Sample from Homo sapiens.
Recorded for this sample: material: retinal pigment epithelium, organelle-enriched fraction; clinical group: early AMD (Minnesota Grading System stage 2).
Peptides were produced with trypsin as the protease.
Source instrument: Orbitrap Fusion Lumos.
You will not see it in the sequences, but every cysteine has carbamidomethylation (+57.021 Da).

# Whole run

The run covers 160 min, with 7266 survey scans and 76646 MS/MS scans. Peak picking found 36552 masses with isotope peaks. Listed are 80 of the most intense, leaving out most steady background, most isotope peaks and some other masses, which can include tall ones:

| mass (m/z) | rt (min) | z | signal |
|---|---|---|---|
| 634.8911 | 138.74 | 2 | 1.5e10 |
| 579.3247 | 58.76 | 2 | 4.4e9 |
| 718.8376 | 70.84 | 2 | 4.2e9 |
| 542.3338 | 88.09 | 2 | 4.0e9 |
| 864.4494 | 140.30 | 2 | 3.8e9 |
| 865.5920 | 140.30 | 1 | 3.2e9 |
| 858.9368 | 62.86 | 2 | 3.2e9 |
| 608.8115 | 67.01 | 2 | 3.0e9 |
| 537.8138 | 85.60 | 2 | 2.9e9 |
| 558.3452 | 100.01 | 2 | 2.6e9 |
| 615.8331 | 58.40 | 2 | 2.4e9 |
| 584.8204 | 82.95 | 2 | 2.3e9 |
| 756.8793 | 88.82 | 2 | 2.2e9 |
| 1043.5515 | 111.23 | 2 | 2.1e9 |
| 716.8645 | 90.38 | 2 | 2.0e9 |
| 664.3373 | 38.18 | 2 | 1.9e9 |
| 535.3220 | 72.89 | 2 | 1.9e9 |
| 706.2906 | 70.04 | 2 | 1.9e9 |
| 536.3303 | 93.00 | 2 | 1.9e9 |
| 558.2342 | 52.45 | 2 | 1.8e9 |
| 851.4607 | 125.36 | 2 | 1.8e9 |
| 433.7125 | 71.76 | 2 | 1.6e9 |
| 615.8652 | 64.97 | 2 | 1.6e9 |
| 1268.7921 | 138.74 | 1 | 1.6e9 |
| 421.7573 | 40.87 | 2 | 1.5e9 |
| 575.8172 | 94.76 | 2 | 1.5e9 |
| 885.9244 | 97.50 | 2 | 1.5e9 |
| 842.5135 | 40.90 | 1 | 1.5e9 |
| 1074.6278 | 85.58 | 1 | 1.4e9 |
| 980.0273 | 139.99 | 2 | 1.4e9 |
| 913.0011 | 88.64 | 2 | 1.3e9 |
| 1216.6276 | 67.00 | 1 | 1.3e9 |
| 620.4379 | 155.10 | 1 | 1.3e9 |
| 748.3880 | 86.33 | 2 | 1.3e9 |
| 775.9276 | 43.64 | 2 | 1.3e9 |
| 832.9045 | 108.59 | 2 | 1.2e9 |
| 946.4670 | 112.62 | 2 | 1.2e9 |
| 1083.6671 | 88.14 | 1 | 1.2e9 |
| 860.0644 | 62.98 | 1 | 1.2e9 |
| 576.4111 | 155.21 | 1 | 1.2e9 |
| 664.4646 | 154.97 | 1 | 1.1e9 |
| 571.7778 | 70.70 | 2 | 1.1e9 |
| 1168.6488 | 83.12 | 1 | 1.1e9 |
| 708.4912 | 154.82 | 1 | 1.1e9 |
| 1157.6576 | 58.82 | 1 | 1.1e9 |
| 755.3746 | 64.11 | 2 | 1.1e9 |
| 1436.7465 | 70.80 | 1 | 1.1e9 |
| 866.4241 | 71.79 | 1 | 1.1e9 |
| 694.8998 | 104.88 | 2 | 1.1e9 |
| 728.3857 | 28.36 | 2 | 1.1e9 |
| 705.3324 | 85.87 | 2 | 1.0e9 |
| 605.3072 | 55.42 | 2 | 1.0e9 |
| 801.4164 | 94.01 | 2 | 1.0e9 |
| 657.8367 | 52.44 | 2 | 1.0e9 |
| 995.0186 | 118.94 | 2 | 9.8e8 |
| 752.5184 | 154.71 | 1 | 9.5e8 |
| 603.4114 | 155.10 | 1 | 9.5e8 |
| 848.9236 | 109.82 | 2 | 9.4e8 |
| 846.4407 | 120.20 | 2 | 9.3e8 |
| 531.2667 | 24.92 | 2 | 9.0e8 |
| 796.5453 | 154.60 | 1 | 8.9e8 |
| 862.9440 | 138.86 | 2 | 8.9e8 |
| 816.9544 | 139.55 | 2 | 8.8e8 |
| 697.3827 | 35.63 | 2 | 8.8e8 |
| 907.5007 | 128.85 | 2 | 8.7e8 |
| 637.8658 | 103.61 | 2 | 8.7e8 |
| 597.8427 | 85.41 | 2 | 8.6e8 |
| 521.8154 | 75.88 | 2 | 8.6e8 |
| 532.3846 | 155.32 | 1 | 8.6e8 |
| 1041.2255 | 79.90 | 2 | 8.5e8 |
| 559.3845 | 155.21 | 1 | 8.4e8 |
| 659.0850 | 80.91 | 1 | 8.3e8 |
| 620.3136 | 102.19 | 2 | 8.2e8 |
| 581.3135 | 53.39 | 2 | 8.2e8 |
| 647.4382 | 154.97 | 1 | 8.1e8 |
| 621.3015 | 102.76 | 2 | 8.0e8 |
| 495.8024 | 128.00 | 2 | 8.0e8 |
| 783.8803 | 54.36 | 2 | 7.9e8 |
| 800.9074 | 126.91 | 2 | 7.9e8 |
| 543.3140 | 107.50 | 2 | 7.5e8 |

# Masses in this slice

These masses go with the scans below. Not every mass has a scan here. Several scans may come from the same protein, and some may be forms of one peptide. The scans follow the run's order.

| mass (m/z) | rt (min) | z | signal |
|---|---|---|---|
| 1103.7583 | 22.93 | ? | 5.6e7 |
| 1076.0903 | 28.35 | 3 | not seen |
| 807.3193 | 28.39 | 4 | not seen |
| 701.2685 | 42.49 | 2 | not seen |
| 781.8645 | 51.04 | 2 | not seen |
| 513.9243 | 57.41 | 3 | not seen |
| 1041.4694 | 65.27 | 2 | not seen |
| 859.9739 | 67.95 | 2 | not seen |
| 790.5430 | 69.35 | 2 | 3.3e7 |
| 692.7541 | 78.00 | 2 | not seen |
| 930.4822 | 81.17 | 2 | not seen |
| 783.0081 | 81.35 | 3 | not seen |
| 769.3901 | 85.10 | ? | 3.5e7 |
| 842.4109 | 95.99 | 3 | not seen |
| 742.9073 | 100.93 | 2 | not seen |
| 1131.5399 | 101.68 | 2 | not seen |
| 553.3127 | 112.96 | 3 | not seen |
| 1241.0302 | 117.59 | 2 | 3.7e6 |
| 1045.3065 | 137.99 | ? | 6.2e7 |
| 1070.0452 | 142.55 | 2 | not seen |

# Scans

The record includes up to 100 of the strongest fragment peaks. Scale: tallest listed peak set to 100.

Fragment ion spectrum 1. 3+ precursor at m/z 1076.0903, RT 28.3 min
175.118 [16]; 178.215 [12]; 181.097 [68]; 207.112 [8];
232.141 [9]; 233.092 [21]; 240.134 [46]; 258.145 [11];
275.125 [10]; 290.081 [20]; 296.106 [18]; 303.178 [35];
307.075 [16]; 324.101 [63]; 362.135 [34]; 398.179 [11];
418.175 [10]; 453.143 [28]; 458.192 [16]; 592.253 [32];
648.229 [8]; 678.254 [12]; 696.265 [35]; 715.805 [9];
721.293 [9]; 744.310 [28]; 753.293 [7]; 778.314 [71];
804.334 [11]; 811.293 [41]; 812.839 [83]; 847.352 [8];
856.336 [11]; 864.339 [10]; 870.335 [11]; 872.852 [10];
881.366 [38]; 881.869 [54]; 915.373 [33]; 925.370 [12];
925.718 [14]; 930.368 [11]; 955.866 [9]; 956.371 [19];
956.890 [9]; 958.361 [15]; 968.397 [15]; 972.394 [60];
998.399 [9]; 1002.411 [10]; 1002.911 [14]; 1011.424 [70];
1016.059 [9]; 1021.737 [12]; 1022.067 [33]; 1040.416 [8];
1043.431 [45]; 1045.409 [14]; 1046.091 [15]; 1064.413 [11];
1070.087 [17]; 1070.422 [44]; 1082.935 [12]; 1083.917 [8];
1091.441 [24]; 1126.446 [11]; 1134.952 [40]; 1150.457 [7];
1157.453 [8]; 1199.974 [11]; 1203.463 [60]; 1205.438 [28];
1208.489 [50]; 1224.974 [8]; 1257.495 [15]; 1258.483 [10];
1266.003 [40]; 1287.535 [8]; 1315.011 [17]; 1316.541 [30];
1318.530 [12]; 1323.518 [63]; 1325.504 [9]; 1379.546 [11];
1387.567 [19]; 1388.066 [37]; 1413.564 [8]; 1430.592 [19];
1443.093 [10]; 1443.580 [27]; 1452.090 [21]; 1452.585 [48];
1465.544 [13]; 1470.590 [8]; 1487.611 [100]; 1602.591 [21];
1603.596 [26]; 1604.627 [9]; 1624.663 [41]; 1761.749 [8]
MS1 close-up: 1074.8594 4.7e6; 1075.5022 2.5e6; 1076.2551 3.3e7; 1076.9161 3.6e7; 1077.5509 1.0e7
Top hit: YCEKDDFSCPYHHGNLCAGHGECEAGR
Estimated probability: 0.99
Source protein: Integrin beta-8 (ITGB8, P26012)
What each peak is: y1 (175.118) | y2 (232.141) | int. EK-H2O (240.134) | int. EK (258.145) | int. HH (275.125) | int. CE (290.081) | a2 (296.106) | y3 (303.178) | b2 (324.101) | int. PYH (398.179) | int. CEK (418.175) | b3 (453.143) | y8^2+ (458.192) | y5 (592.253) | b5-H2O (678.254) | b5 (696.265) | y13^2+ (715.805) | y6 (721.293) | y14^2+ (744.310) | y7 (778.314) | b6 (811.293) | y15^2+ (812.839) | b13^2+ (870.335) | y16-NH3^2+ (872.852) | y16^2+ (881.366) | y16^2+ isotope (881.869) | y8 (915.373) | a7 (930.368) | b15^2+ (955.866) | b15^2+ isotope (956.371) | b7 (958.361) | y25^3+ (968.397) | y9 (972.394) | y18-H2O^2+ (1002.411) | y18-NH3^2+ (1002.911) | y18^2+ (1011.424) | y26^3+ (1021.737) | y26^3+ isotope (1022.067) | y10 (1043.431) | p-H2O^3+ (1070.087) | p-NH3^3+ (1070.422) | y19-NH3^2+ (1082.935) | b17-NH3^2+ (1083.917) | y19^2+ (1091.441) | y20-NH3^2+ (1126.446) | y20^2+ (1134.952) | y21-NH3^2+ (1199.974) | y11 (1203.463) | y21^2+ (1208.489) | b20^2+ (1224.974) | y22-NH3^2+ (1257.495) | y22^2+ (1266.003) | y23-NH3^2+ (1315.011) | y12 (1316.541) | y23^2+ (1323.518) | y24^2+ (1387.567) | y24^2+ isotope (1388.066) | y13-NH3 (1413.564) | y13 (1430.592) | y25-H2O^2+ (1443.093) | y25-NH3^2+ (1443.580) | y25^2+ (1452.090) | y25^2+ isotope (1452.585) | b11 (1465.544) | y14-NH3 (1470.590) | y14 (1487.611) | b12 (1602.591) | b12 isotope (1603.596) | y15 (1624.663)

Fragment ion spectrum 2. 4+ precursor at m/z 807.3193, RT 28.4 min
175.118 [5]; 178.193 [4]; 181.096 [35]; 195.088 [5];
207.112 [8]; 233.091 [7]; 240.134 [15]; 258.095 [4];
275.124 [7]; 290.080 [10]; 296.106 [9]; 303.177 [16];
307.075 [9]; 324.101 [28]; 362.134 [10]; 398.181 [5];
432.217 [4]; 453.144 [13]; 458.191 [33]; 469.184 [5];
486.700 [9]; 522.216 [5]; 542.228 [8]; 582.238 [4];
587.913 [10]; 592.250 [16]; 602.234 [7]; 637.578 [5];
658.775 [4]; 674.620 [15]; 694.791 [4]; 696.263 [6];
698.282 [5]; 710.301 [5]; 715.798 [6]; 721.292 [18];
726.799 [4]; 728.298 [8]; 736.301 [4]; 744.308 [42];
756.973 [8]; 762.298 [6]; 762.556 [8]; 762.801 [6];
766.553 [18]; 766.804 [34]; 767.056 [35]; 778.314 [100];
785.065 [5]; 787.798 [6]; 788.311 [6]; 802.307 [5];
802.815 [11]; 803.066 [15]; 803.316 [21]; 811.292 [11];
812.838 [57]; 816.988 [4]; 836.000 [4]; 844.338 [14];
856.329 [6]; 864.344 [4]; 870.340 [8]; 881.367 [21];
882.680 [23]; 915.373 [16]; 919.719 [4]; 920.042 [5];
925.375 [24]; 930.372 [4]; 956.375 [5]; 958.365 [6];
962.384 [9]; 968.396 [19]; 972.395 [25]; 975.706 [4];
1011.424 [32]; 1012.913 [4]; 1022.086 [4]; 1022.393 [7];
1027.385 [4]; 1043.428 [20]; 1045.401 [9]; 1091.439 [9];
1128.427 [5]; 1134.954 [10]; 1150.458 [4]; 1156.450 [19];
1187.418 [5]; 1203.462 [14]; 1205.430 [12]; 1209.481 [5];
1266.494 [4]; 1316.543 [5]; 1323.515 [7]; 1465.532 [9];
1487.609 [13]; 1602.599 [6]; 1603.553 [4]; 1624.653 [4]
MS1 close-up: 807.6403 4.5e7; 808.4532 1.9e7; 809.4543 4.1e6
The same neutral mass as scan 1, in a different charge state and at about the same time. Recurring here: scan 1's y14^2+, y15^2+, y16^2+, y18^2+, y19^2+, y20^2+, y23^2+ and y25^3+.
Top hit: YCEKDDFSCPYHHGNLCAGHGECEAGR
Estimated probability: 0.99
Source protein: Integrin beta-8 (ITGB8, P26012)
What each peak is: y1 (175.118) | int. HG (195.088) | int. HH (275.124) | int. CE (290.080) | a2 (296.106) | y3 (303.177) | b2 (324.101) | int. PYH (398.181) | y4 (432.217) | b3 (453.144) | y8^2+ (458.191) | y9^2+ (486.700) | y10^2+ (522.216) | y15^3+ (542.228) | y16^3+ (587.913) | y5 (592.250) | y11^2+ (602.234) | b15^3+ (637.578) | y12^2+ (658.775) | y18^3+ (674.620) | b5 (696.263) | y13^2+ (715.798) | y6 (721.292) | y14^2+ (744.308) | y20^3+ (756.973) | y26^4+ (766.553) | y26^4+ isotope (766.804) | y26^4+ 2nd isotope (767.056) | y7 (778.314) | p-H2O^4+ (802.815) | p-NH3^4+ (803.066) | p-NH3^4+ isotope (803.316) | b6 (811.292) | y15^2+ (812.838) | b20^3+ (816.988) | b21^3+ (836.000) | y22^3+ (844.338) | y16^2+ (881.367) | y23^3+ (882.680) | y8 (915.373) | y24^3+ (925.375) | b7 (958.365) | y25^3+ (968.396) | y9 (972.395) | y18^2+ (1011.424) | b8-H2O (1027.385) | y10 (1043.428) | b8 (1045.401) | y19^2+ (1091.439) | y20^2+ (1134.954) | b19^2+ (1156.450) | b9-H2O (1187.418) | y11 (1203.462) | b9 (1205.430) | y12 (1316.543) | y23^2+ (1323.515) | b11 (1465.532) | y14 (1487.609) | b12 (1602.599)

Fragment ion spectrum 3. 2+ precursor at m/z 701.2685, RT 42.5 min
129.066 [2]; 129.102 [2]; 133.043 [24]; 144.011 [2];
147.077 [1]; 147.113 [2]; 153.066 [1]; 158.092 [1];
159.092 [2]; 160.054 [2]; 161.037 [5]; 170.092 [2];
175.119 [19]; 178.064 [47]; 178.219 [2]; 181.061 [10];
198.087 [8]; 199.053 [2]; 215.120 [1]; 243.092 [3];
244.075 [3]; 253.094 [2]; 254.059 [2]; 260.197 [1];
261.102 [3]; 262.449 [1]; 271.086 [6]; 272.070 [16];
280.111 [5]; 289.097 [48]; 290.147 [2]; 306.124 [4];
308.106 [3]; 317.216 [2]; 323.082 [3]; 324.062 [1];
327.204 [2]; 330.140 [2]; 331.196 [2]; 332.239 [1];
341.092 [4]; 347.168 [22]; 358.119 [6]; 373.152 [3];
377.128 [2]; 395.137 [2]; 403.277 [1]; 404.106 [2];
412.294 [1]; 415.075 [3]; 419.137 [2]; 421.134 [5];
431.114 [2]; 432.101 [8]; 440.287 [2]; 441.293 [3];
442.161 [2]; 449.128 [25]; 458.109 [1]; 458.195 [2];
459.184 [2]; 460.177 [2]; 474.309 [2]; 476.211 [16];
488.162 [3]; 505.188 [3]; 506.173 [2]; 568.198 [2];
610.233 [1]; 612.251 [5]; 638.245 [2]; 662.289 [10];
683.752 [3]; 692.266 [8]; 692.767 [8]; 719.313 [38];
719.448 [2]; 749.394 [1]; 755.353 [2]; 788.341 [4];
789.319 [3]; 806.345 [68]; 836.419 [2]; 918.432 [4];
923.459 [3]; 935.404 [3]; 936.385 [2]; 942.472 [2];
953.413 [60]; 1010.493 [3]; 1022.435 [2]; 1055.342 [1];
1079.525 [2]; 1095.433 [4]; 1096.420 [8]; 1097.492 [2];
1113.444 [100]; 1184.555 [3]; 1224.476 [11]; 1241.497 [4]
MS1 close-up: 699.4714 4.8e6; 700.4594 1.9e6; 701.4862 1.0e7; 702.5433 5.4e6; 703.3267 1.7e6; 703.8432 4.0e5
Top hit: CQCFSGWEGDR
Estimated probability: 0.99
Source protein: Integrin beta-8 (ITGB8, P26012)
What each peak is: a1 (133.043) | y1-NH3 (158.092) | immonium W (159.092) | y1 (175.119) | a2 (261.102) | b2-H2O (271.086) | b2-NH3 (272.070) | int. CF-CO (280.111) | b2 (289.097) | y2 (290.147) | int. CF (308.106) | y3-NH3 (330.140) | y3 (347.168) | int. GWE (373.152) | int. CFS-H2O (377.128) | int. CFS (395.137) | a3 (421.134) | b3-H2O (431.114) | b3-NH3 (432.101) | b3 (449.128) | y4-H2O (458.195) | y4-NH3 (459.184) | y4 (476.211) | y10-H2O^2+ (612.251) | y5 (662.289) | p-H2O^2+ (692.266) | p-H2O^2+ isotope (692.767) | y6 (719.313) | y7-H2O (788.341) | y7-NH3 (789.319) | y7 (806.345) | y8-H2O (935.404) | y8-NH3 (936.385) | y8 (953.413) | y9-H2O (1095.433) | y9-NH3 (1096.420) | y9 (1113.444) | y10-NH3 (1224.476) | y10 (1241.497)

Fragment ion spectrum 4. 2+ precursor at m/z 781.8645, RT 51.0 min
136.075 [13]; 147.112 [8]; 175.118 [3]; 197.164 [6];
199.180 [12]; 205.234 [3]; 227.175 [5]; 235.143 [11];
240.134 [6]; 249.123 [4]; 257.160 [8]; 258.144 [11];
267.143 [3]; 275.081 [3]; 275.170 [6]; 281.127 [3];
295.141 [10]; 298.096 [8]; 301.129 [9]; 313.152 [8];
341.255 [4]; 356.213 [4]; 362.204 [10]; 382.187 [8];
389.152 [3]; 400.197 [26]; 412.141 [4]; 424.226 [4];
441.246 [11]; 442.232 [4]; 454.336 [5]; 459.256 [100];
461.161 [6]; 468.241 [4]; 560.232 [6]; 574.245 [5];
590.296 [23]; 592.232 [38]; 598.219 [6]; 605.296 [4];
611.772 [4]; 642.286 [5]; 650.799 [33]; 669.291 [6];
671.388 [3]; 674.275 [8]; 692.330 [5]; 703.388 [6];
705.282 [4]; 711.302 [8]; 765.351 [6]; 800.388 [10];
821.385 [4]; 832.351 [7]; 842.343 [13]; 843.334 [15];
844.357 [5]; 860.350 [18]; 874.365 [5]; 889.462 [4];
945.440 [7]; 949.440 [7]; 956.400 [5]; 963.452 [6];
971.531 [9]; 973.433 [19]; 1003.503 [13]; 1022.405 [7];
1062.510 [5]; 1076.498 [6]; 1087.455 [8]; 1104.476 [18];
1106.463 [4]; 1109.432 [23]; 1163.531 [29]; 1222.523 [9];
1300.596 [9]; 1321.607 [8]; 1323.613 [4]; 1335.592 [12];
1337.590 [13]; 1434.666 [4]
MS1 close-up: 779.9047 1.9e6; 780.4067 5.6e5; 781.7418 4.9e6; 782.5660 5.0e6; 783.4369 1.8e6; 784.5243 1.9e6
Top hit: VYHCNWLMPSQK
Estimated probability: 0.99
Source protein: Inositol 1,4,5-trisphosphate-gated calcium channel ITPR1 (ITPR1, Q14643)
What each peak is: immonium Y (136.075) | y1 (147.112) | a2 (235.143) | y2-H2O (257.160) | y2-NH3 (258.144) | int. CN (275.081) | y2 (275.170) | int. PSQ-H2O (295.141) | int. HC (298.096) | int. YH (301.129) | int. PSQ (313.152) | y3 (362.204) | b3-H2O (382.187) | b3 (400.197) | int. HCN (412.141) | y4-H2O (441.246) | y4-NH3 (442.232) | y4 (459.256) | int. YHC (461.161) | b4 (560.232) | int. CNWL (574.245) | y5 (590.296) | int. HCNW (598.219) | y10-NH3^2+ (642.286) | y10^2+ (650.799) | b5 (674.275) | y6 (703.388) | a6 (832.351) | b6-H2O (842.343) | b6-NH3 (843.334) | b6 (860.350) | y7 (889.462) | a7 (945.440) | b7-NH3 (956.400) | b7 (973.433) | y8 (1003.503) | b8-NH3 (1087.455) | b8 (1104.476) | y9 (1163.531) | y10 (1300.596)

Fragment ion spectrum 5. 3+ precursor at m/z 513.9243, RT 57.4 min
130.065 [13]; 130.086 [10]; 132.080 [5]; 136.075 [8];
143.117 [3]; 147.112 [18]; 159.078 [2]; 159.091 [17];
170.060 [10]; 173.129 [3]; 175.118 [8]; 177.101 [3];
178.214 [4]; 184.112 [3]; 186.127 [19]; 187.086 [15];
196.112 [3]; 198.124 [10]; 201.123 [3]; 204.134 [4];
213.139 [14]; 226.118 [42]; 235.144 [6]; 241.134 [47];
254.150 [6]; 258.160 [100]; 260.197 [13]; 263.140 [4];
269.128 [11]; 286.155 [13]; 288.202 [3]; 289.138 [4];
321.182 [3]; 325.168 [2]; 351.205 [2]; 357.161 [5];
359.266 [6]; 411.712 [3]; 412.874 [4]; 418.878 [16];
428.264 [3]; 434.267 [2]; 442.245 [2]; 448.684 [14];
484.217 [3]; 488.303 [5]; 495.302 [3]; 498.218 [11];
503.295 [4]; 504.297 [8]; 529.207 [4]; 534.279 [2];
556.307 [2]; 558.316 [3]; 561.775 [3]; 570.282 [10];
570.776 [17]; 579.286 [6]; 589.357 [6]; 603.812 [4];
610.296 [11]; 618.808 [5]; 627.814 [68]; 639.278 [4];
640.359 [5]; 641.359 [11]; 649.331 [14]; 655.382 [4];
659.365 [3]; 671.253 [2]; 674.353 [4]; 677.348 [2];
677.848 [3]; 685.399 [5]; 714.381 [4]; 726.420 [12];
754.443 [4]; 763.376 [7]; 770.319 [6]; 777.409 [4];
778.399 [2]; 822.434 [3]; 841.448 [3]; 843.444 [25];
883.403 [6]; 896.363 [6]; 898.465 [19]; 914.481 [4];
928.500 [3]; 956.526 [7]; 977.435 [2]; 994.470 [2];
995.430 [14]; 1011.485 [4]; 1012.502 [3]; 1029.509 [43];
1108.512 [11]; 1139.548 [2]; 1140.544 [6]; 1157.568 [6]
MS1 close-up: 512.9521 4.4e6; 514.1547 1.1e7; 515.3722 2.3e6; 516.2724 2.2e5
Top hit: WVPQMGDHTEVLK
Estimated probability: 0.99
Source protein: Hydroxymethylglutaryl-CoA lyase, mitochondrial (HMGCL, P35914)
What each peak is: y1-NH3 (130.086) | y1 (147.112) | immonium W (159.091) | int. PQ-CO (198.124) | int. PQ (226.118) | a2 (258.160) | y2 (260.197) | b2 (286.155) | int. PQM (357.161) | y3 (359.266) | y11^3+ (418.878) | y4 (488.303) | int. PQMGD (529.207) | y10-H2O^2+ (570.282) | y10-NH3^2+ (570.776) | y10^2+ (579.286) | y5 (589.357) | y11-H2O^2+ (618.808) | y11^2+ (627.814) | y12^2+ (677.348) | y12^2+ isotope (677.848) | y6 (726.420) | y7 (841.448) | y8 (898.465) | y9-H2O (1011.485) | y9 (1029.509) | y10-H2O (1139.548) | y10-NH3 (1140.544) | y10 (1157.568)

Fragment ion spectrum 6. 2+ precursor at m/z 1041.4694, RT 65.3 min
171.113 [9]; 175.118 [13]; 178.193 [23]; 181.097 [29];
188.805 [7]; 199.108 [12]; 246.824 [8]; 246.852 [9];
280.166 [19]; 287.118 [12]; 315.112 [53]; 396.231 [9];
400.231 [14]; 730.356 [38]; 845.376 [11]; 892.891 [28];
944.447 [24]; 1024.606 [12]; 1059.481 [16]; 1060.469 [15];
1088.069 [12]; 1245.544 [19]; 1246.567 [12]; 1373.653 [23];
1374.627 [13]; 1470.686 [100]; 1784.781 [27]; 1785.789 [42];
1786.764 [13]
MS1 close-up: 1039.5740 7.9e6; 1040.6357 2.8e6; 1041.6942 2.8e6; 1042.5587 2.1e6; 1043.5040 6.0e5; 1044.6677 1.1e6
Top hit: PTVPGCPGAWDVDSENPQR
Estimated probability: 0.99
Source protein: Extended synaptotagmin-1 (ESYT1, Q9BSJ8)
What each peak is: a2 (171.113) | y1 (175.118) | b2-H2O (181.097) | b2 (199.108) | b3-H2O (280.166) | int. PGC (315.112) | y3 (400.231) | y6 (730.356) | y7 (845.376) | y16^2+ (892.891) | y8 (944.447) | y9 (1059.481) | y10 (1245.544) | y13 (1470.686) | y16 (1784.781) | y16 isotope (1785.789)

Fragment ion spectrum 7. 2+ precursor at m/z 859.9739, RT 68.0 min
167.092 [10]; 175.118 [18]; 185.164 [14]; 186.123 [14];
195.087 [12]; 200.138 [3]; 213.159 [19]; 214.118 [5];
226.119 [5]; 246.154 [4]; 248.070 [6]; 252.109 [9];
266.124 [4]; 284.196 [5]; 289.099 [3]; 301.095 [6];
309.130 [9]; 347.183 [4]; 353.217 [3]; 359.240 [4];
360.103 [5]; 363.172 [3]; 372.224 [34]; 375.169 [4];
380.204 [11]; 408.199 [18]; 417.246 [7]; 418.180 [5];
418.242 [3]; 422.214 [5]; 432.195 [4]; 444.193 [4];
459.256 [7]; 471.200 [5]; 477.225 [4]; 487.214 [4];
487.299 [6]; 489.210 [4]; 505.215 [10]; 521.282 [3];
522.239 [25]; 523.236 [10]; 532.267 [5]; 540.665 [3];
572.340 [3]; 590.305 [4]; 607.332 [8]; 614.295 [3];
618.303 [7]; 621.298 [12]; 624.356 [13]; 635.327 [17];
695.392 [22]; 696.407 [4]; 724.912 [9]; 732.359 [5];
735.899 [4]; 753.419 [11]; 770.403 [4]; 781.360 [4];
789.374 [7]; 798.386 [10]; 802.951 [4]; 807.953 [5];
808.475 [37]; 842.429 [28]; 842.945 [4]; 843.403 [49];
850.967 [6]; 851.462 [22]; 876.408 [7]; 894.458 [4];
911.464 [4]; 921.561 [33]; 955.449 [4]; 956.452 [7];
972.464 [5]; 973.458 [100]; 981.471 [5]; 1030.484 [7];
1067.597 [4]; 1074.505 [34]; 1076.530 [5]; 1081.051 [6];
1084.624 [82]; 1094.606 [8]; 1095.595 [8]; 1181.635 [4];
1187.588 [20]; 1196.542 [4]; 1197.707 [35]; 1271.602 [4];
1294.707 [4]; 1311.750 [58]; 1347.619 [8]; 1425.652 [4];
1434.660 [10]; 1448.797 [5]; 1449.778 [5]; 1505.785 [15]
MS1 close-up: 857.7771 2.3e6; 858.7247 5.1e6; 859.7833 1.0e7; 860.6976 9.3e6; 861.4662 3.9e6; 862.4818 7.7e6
Top hit: NVGHNIYILAHQLAR
Estimated probability: 0.99
Source protein: Inositol 1,4,5-trisphosphate-gated calcium channel ITPR1 (ITPR1, Q14643)
What each peak is: int. GH-CO (167.092) | y1 (175.118) | a2 (186.123) | int. GH (195.087) | b2 (214.118) | y2 (246.154) | int. HN (252.109) | int. HQ (266.124) | int. GHN (309.130) | y3 (359.240) | a4 (380.204) | b4 (408.199) | int. GHNI (422.214) | y4 (487.299) | b5-NH3 (505.215) | b5 (522.239) | y5-NH3 (607.332) | b6-NH3 (618.303) | y5 (624.356) | b6 (635.327) | y6 (695.392) | y12^2+ (724.912) | y13^2+ (753.419) | b7-NH3 (781.360) | b7 (798.386) | y14^2+ (802.951) | y7 (808.475) | p-H2O^2+ (850.967) | p-NH3^2+ (851.462) | b8-NH3 (894.458) | b8 (911.464) | y8 (921.561) | y9-NH3 (1067.597) | y9 (1084.624) | b10 (1095.595) | y10 (1197.707) | y11-NH3 (1294.707) | y11 (1311.750) | y12 (1448.797)

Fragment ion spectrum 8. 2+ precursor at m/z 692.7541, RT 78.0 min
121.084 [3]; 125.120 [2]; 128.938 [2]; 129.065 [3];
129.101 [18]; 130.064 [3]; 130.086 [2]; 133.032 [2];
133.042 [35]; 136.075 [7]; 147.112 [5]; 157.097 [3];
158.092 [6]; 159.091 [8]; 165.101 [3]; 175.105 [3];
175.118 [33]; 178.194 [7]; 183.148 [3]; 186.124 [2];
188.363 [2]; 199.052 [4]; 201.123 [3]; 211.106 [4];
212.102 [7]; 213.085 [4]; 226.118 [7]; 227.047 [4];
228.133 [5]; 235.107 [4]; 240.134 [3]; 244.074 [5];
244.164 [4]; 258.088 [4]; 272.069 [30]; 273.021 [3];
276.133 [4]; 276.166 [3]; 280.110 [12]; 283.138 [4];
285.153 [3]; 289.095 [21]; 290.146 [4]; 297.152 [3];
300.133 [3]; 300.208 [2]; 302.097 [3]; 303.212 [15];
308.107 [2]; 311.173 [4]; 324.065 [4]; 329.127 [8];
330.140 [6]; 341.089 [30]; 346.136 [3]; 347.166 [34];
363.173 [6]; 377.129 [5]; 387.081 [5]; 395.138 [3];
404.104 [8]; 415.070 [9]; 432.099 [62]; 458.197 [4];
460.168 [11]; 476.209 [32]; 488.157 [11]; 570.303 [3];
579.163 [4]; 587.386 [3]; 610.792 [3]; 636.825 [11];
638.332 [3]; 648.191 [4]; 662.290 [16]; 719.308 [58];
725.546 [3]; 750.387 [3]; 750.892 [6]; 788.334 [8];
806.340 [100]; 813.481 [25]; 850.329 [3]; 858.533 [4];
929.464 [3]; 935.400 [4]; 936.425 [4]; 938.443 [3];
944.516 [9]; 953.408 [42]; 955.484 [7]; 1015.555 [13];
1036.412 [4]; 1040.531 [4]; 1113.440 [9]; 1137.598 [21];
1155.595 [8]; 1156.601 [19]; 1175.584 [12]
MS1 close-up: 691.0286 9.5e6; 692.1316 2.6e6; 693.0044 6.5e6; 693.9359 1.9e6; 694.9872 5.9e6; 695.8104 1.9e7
Compared with scan 3, this peptide measures about 17.03 Da lighter. Shared peaks include that scan's y2, y3, y4, y5, y6, y7, y8 and y9. Moved by the same mass: that scan's b2 to 272.069, b3 to 432.099.
Top hit: CQ[-17.0265]CFSGWEGDR
Estimated probability: 0.90
Source protein: Integrin beta-8 (ITGB8, P26012)
What each peak is: a1 (133.042) | y1-NH3 (158.092) | immonium W (159.091) | y1 (175.118) | int. FS (235.107) | a2 (244.074) | b2 (272.069) | int. CF-CO (280.110) | y2 (290.146) | int. EGD (302.097) | int. CF (308.107) | y3-NH3 (330.140) | y3 (347.166) | int. CFS-H2O (377.129) | int. CFS (395.138) | a3 (404.104) | b3-NH3 (415.070) | b3 (432.099) | y4-H2O (458.197) | y4 (476.209) | b4 (579.163) | b5-H2O (648.191) | y5 (662.290) | y6 (719.308) | y7-H2O (788.334) | y7 (806.340) | y8-H2O (935.400) | y8 (953.408) | y9 (1113.440)

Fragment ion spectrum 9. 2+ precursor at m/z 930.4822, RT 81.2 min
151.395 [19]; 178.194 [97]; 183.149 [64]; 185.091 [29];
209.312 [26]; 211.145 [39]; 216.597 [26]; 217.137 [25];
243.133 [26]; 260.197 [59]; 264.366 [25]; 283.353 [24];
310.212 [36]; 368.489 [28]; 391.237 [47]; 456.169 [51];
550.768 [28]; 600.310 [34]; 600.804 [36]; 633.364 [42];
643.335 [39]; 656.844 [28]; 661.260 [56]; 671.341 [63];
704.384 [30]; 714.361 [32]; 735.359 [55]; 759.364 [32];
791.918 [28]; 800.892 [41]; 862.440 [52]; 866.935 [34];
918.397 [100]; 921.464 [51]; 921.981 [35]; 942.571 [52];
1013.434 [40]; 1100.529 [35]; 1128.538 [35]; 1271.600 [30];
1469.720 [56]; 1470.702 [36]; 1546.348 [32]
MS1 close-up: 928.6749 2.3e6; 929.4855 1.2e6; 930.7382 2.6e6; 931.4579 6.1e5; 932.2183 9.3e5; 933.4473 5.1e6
Top hit: EMREDEKPLVLEMLK
Estimated probability: 0.90
Source protein: Probable N-acetyltransferase 14 (NAT14, Q8WUY8)
What each peak is: y2 (260.197) | int. PLV (310.212) | y3 (391.237) | y5 (633.364) | b5 (661.260) | b12^2+ (735.359) | y13-NH3^2+ (791.918) | b13^2+ (800.892) | b7 (918.397) | p-H2O^2+ (921.464) | p-NH3^2+ (921.981) | y8 (942.571) | b9 (1128.538) | b12 (1469.720)

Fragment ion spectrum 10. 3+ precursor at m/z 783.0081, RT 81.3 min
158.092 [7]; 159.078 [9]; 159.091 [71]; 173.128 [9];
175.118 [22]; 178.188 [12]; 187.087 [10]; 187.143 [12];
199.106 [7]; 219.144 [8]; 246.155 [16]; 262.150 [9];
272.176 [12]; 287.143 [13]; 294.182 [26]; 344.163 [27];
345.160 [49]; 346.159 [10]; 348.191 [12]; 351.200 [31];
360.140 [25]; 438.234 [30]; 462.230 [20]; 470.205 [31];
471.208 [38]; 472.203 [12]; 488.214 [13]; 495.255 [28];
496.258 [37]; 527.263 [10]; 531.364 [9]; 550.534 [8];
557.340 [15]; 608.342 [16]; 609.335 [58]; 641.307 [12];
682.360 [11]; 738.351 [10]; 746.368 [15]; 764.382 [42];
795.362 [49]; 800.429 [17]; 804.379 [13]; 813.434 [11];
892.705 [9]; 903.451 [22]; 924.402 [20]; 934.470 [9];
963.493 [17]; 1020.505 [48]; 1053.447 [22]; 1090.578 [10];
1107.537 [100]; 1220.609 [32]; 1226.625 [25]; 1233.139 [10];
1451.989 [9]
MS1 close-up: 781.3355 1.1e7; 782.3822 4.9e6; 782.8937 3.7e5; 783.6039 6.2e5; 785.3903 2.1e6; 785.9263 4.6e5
Top hit: no confident match

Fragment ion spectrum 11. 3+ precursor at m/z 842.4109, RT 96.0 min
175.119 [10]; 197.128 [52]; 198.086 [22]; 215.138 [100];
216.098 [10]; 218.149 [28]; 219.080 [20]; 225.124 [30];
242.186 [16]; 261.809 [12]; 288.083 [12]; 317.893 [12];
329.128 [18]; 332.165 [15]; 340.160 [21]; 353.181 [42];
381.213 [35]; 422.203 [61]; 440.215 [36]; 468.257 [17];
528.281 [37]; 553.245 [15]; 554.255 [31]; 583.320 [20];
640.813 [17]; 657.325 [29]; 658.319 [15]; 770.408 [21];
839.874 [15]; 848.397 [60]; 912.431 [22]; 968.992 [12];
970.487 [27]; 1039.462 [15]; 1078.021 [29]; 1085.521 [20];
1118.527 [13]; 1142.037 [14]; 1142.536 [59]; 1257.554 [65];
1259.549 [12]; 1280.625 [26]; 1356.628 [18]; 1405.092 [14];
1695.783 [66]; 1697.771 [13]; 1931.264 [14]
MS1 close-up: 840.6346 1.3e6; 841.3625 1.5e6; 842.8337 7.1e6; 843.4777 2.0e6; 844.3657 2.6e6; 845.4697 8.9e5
Top hit: ELQSMLKPGGQVDGDEALEFYAK
Estimated probability: 0.99
Source protein: Inositol 1,4,5-trisphosphate-gated calcium channel ITPR1 (ITPR1, Q14643)
What each peak is: int. QS-H2O (198.086) | a2 (215.138) | int. QS (216.098) | y2 (218.149) | int. SM (219.080) | b2-H2O (225.124) | int. LK (242.186) | int. DGD (288.083) | int. SML (332.165) | int. PGGQ (340.160) | b3-H2O (353.181) | y3 (381.213) | b4-H2O (440.215) | y4 (528.281) | int. PGGQVD (554.255) | y5 (657.325) | y6 (770.408) | y16-NH3^2+ (839.874) | y16^2+ (848.397) | y18^2+ (968.992) | y8 (970.487) | y20^2+ (1078.021) | y9 (1085.521) | y10 (1142.536) | y11 (1257.554) | y12 (1356.628) | y16 (1695.783)

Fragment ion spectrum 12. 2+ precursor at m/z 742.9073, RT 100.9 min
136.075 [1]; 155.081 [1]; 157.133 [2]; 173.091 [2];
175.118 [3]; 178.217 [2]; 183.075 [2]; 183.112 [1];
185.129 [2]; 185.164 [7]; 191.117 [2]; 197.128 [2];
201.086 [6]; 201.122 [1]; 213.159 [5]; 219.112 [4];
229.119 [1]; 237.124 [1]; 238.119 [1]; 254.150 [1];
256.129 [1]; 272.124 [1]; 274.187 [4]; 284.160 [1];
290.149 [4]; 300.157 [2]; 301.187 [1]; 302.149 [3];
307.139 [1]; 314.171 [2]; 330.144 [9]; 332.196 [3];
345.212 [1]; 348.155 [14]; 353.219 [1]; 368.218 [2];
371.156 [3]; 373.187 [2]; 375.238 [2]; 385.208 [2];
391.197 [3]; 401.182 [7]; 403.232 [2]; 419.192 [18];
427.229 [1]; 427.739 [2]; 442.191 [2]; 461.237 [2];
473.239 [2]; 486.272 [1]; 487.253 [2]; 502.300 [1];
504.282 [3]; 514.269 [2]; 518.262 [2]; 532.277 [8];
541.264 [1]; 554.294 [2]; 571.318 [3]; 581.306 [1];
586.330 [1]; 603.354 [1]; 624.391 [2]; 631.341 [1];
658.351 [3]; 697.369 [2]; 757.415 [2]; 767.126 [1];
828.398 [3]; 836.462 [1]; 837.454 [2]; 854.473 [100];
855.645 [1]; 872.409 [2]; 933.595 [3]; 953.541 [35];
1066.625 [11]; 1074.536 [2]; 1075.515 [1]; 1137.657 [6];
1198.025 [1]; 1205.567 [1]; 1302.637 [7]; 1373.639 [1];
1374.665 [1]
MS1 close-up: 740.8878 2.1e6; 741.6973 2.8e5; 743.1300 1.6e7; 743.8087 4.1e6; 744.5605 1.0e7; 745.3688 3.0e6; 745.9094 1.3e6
Top hit: EAFAIVPVSPAEVR
Estimated probability: 0.99
Source protein: Inositol 1,4,5-trisphosphate-gated calcium channel ITPR1 (ITPR1, Q14643)
What each peak is: int. AI-CO (157.133) | a2 (173.091) | y1 (175.118) | b2-H2O (183.075) | int. AI (185.129) | int. IV-CO (185.164) | int. AF-CO (191.117) | int. VP (197.128) | b2 (201.086) | int. EV-CO (201.122) | int. IV (213.159) | int. AF (219.112) | int. EV (229.119) | int. SPA-H2O (238.119) | int. SPA (256.129) | y2 (274.187) | int. PVS (284.160) | int. AFA (290.149) | int. AEV (300.157) | b3-H2O (330.144) | int. FAI (332.196) | b3 (348.155) | a4 (391.197) | b4-H2O (401.182) | y3 (403.232) | b4 (419.192) | y8^2+ (427.739) | a5 (504.282) | b5-H2O (514.269) | b5 (532.277) | y5-NH3 (554.294) | y5 (571.318) | a6 (603.354) | b6 (631.341) | y6 (658.351) | y7 (757.415) | y8-H2O (836.462) | y8-NH3 (837.454) | y8 (854.473) | y9 (953.541) | y10 (1066.625) | y11 (1137.657)

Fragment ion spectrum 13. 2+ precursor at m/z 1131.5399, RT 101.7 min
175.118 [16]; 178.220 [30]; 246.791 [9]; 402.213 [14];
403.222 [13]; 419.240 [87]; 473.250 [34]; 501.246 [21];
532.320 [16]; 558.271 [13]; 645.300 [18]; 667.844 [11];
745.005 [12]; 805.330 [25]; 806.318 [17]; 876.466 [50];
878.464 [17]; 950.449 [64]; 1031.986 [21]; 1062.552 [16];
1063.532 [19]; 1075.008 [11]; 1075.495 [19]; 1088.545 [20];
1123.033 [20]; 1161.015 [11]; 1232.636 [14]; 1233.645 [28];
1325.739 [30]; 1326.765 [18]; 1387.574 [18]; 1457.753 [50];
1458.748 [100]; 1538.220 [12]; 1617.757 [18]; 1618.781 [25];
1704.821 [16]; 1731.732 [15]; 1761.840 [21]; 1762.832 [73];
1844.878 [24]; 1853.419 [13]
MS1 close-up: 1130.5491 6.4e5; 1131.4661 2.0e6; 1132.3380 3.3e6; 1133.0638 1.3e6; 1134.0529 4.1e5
Top hit: ISYHGSCPQGLADSAWIPFR
Estimated probability: 0.99
Source protein: C-type mannose receptor 2 (MRC2, Q9UBG0)
What each peak is: y1 (175.118) | y3-NH3 (402.213) | y3 (419.240) | a4 (473.250) | b4 (501.246) | y4 (532.320) | b5 (558.271) | b6 (645.300) | b7 (805.330) | y7 (876.466) | y9 (1062.552) | y19^2+ (1075.008) | p-NH3^2+ (1123.033) | y11 (1232.636) | y13 (1457.753) | y14 (1617.757) | y15 (1704.821) | y16 (1761.840)

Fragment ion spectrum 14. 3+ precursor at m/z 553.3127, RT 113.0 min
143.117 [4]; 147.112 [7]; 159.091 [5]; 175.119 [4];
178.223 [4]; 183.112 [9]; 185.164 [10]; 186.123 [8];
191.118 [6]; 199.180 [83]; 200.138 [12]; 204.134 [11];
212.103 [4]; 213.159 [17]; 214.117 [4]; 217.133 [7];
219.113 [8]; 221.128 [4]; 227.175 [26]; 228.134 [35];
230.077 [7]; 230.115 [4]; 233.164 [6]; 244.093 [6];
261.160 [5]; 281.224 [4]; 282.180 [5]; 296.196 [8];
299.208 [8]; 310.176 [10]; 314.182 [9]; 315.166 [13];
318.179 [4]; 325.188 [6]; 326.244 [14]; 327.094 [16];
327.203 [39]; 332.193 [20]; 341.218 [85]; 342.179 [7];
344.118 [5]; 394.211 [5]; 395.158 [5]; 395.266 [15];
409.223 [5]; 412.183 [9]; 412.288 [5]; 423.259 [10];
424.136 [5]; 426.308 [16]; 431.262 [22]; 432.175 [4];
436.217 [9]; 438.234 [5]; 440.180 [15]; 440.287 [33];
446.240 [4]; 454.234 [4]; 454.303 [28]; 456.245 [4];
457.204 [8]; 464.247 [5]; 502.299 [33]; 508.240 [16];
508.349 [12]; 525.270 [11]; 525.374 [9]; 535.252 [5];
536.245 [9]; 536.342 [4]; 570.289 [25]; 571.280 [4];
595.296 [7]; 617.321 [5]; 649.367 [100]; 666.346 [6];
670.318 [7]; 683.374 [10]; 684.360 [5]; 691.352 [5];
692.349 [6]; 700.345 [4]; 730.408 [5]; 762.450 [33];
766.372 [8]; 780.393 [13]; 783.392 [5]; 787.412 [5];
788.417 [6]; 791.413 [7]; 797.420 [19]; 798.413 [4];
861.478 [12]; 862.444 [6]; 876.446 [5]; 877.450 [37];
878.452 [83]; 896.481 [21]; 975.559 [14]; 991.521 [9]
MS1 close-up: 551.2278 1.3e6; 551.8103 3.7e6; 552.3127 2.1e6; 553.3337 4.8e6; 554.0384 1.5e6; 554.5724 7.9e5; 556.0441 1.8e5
Top hit: LIDNNINVIFAVQGK
Estimated probability: 0.99
Source protein: Integrin beta-8 (ITGB8, P26012)
What each peak is: y1 (147.112) | y2-H2O (186.123) | a2 (199.180) | y2 (204.134) | b2 (227.175) | y3-H2O (314.182) | y3-NH3 (315.166) | int. FAV (318.179) | y6^2+ (325.188) | int. INV (327.203) | y3 (332.193) | int. NNI (342.179) | int. DNN (344.118) | y4 (431.262) | b4-H2O (438.234) | int. INVI (440.287) | int. FAVQ (446.240) | b4 (456.245) | int. IDNN (457.204) | y5 (502.299) | b5 (570.289) | y6 (649.367) | b6-NH3 (666.346) | b6 (683.374) | y7 (762.450) | b7-NH3 (780.393) | b7 (797.420) | b8 (896.481) | y9 (975.559)

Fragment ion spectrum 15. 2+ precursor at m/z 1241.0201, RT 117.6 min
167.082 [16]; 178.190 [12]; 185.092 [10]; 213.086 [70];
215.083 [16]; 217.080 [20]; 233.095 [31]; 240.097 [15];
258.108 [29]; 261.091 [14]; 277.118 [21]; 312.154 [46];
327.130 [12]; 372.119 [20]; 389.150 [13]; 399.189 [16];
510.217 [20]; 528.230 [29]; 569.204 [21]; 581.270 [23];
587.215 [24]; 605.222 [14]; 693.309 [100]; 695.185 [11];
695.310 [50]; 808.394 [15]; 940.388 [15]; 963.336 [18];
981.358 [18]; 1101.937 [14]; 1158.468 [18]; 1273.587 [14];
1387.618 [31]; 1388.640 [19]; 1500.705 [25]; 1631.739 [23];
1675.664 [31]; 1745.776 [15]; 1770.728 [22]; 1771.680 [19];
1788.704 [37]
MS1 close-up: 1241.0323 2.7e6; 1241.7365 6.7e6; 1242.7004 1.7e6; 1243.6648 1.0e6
Top hit: EMEQSMNMLNSNHELPDVSEF
Estimated probability: 0.99
Source protein: Endoplasmic reticulum membrane protein complex subunit 7 (EMC7, Q9NPA0)
What each peak is: int. PD-CO (185.092) | int. PD (213.086) | int. SE (217.080) | a2 (233.095) | int. EQ-H2O (240.097) | int. EQ (258.108) | b2 (261.091) | y2-H2O (277.118) | int. PDV (312.154) | b3-H2O (372.119) | int. MEQ (389.150) | int. PDVS (399.189) | int. PDVSE (528.230) | b5-H2O (587.215) | b5 (605.222) | y6 (693.309) | b8-H2O (963.336) | b8 (981.358) | b20^2+ (1158.468) | y11 (1273.587) | y12 (1387.618) | y13 (1500.705) | y14 (1631.739) | b14 (1675.664) | y15 (1745.776) | b15-H2O (1770.728) | b15-NH3 (1771.680) | b15 (1788.704)

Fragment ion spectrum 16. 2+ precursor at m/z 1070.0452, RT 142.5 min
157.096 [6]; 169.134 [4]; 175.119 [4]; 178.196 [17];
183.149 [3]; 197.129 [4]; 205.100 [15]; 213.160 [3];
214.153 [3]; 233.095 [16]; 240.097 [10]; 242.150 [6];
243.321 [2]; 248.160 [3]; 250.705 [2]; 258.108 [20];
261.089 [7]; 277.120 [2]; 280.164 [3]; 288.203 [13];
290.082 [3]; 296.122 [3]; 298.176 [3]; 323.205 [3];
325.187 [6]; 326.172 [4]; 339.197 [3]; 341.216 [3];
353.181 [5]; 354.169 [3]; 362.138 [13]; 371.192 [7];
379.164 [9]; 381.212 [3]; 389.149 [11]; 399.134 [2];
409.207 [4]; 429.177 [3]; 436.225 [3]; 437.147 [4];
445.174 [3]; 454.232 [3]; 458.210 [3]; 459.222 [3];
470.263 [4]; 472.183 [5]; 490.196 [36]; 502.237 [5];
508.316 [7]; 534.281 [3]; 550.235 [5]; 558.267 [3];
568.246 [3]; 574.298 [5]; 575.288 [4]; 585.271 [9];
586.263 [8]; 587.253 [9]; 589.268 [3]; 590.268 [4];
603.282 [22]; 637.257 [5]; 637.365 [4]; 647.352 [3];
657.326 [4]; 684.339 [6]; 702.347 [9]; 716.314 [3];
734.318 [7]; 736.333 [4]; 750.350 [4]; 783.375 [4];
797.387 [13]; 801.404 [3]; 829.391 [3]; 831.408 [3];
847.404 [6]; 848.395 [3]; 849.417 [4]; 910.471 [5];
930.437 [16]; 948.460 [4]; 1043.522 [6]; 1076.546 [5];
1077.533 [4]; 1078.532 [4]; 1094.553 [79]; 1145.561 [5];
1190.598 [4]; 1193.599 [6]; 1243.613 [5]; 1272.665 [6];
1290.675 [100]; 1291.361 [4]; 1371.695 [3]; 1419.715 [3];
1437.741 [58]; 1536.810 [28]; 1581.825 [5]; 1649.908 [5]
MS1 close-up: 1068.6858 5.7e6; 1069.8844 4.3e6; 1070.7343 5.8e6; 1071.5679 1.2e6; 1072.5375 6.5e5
Top hit: TMEQIVFPVPSICEFLTK
Estimated probability: 0.99
Source protein: Inositol 1,4,5-trisphosphate-gated calcium channel ITPR1 (ITPR1, Q14643)
What each peak is: int. PV-CO (169.134) | int. PV (197.129) | a2 (205.100) | int. IV (213.160) | int. QI-CO (214.153) | b2 (233.095) | int. EQ-H2O (240.097) | int. QI (242.150) | y2 (248.160) | int. EQ (258.108) | int. ME (261.089) | int. EF (277.120) | int. PSI-H2O (280.164) | int. CE (290.082) | int. PSI (298.176) | int. QIV (341.216) | int. EQI-H2O (353.181) | b3 (362.138) | int. EQI (371.192) | int. PVPS (381.212) | int. MEQ (389.149) | int. CEF (437.147) | int. PSIC (458.210) | int. EQIV (470.263) | b4-H2O (472.183) | b4 (490.196) | int. MEQI (502.237) | y4 (508.316) | int. ICEF (550.235) | a5 (575.288) | b5-H2O (585.271) | int. PSICE (587.253) | b5 (603.282) | b6-H2O (684.339) | b6 (702.347) | int. PSICEF (734.318) | y6 (797.387) | b7-H2O (831.408) | b7 (849.417) | y7 (910.471) | y9-H2O (1076.546) | y9-NH3 (1077.533) | y9-NH3 isotope (1078.532) | y9 (1094.553) | y11-H2O (1272.665) | y11 (1290.675) | y12 (1437.741) | y13 (1536.810) | y14 (1649.908)

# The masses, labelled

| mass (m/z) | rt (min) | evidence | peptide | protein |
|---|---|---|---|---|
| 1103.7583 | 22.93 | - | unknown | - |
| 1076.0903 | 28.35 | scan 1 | YCEKDDFSCPYHHGNLCAGHGECEAGR | ITGB8 |
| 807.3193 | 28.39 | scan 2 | YCEKDDFSCPYHHGNLCAGHGECEAGR | ITGB8 |
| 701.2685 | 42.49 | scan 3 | CQCFSGWEGDR | ITGB8 |
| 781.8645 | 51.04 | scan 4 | VYHCNWLMPSQK | ITPR1 |
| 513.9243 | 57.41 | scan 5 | WVPQMGDHTEVLK | HMGCL |
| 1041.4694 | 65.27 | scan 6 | PTVPGCPGAWDVDSENPQR | ESYT1 |
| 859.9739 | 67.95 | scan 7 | NVGHNIYILAHQLAR | ITPR1 |
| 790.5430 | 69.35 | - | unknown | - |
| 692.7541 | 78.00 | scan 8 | CQ[-17.0265]CFSGWEGDR | ITGB8 |
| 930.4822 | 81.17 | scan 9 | EMREDEKPLVLEMLK | NAT14 |
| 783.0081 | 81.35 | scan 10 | unknown | - |
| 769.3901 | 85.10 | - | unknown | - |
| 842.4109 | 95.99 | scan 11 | ELQSMLKPGGQVDGDEALEFYAK | ITPR1 |
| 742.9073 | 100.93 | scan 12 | EAFAIVPVSPAEVR | ITPR1 |
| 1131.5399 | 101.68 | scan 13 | ISYHGSCPQGLADSAWIPFR | MRC2 |
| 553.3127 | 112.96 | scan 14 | LIDNNINVIFAVQGK | ITGB8 |
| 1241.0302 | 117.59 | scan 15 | EMEQSMNMLNSNHELPDVSEF | EMC7 |
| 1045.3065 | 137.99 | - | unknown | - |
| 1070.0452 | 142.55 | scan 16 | TMEQIVFPVPSICEFLTK | ITPR1 |

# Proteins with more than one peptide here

- Scans 1, 2, 3, 8 and 14: 3 peptides of Integrin beta-8 (ITGB8, P26012). These scans cover residues 332-346 and 545-582 of its 769 residues.
- Scans 4, 7, 11, 12 and 16: 5 peptides of Inositol 1,4,5-trisphosphate-gated calcium channel ITPR1 (ITPR1, Q14643). These scans cover residues 428-441, 1528-1539, 2159-2173, 2177-2199 and 2212-2229 of its 2758 residues.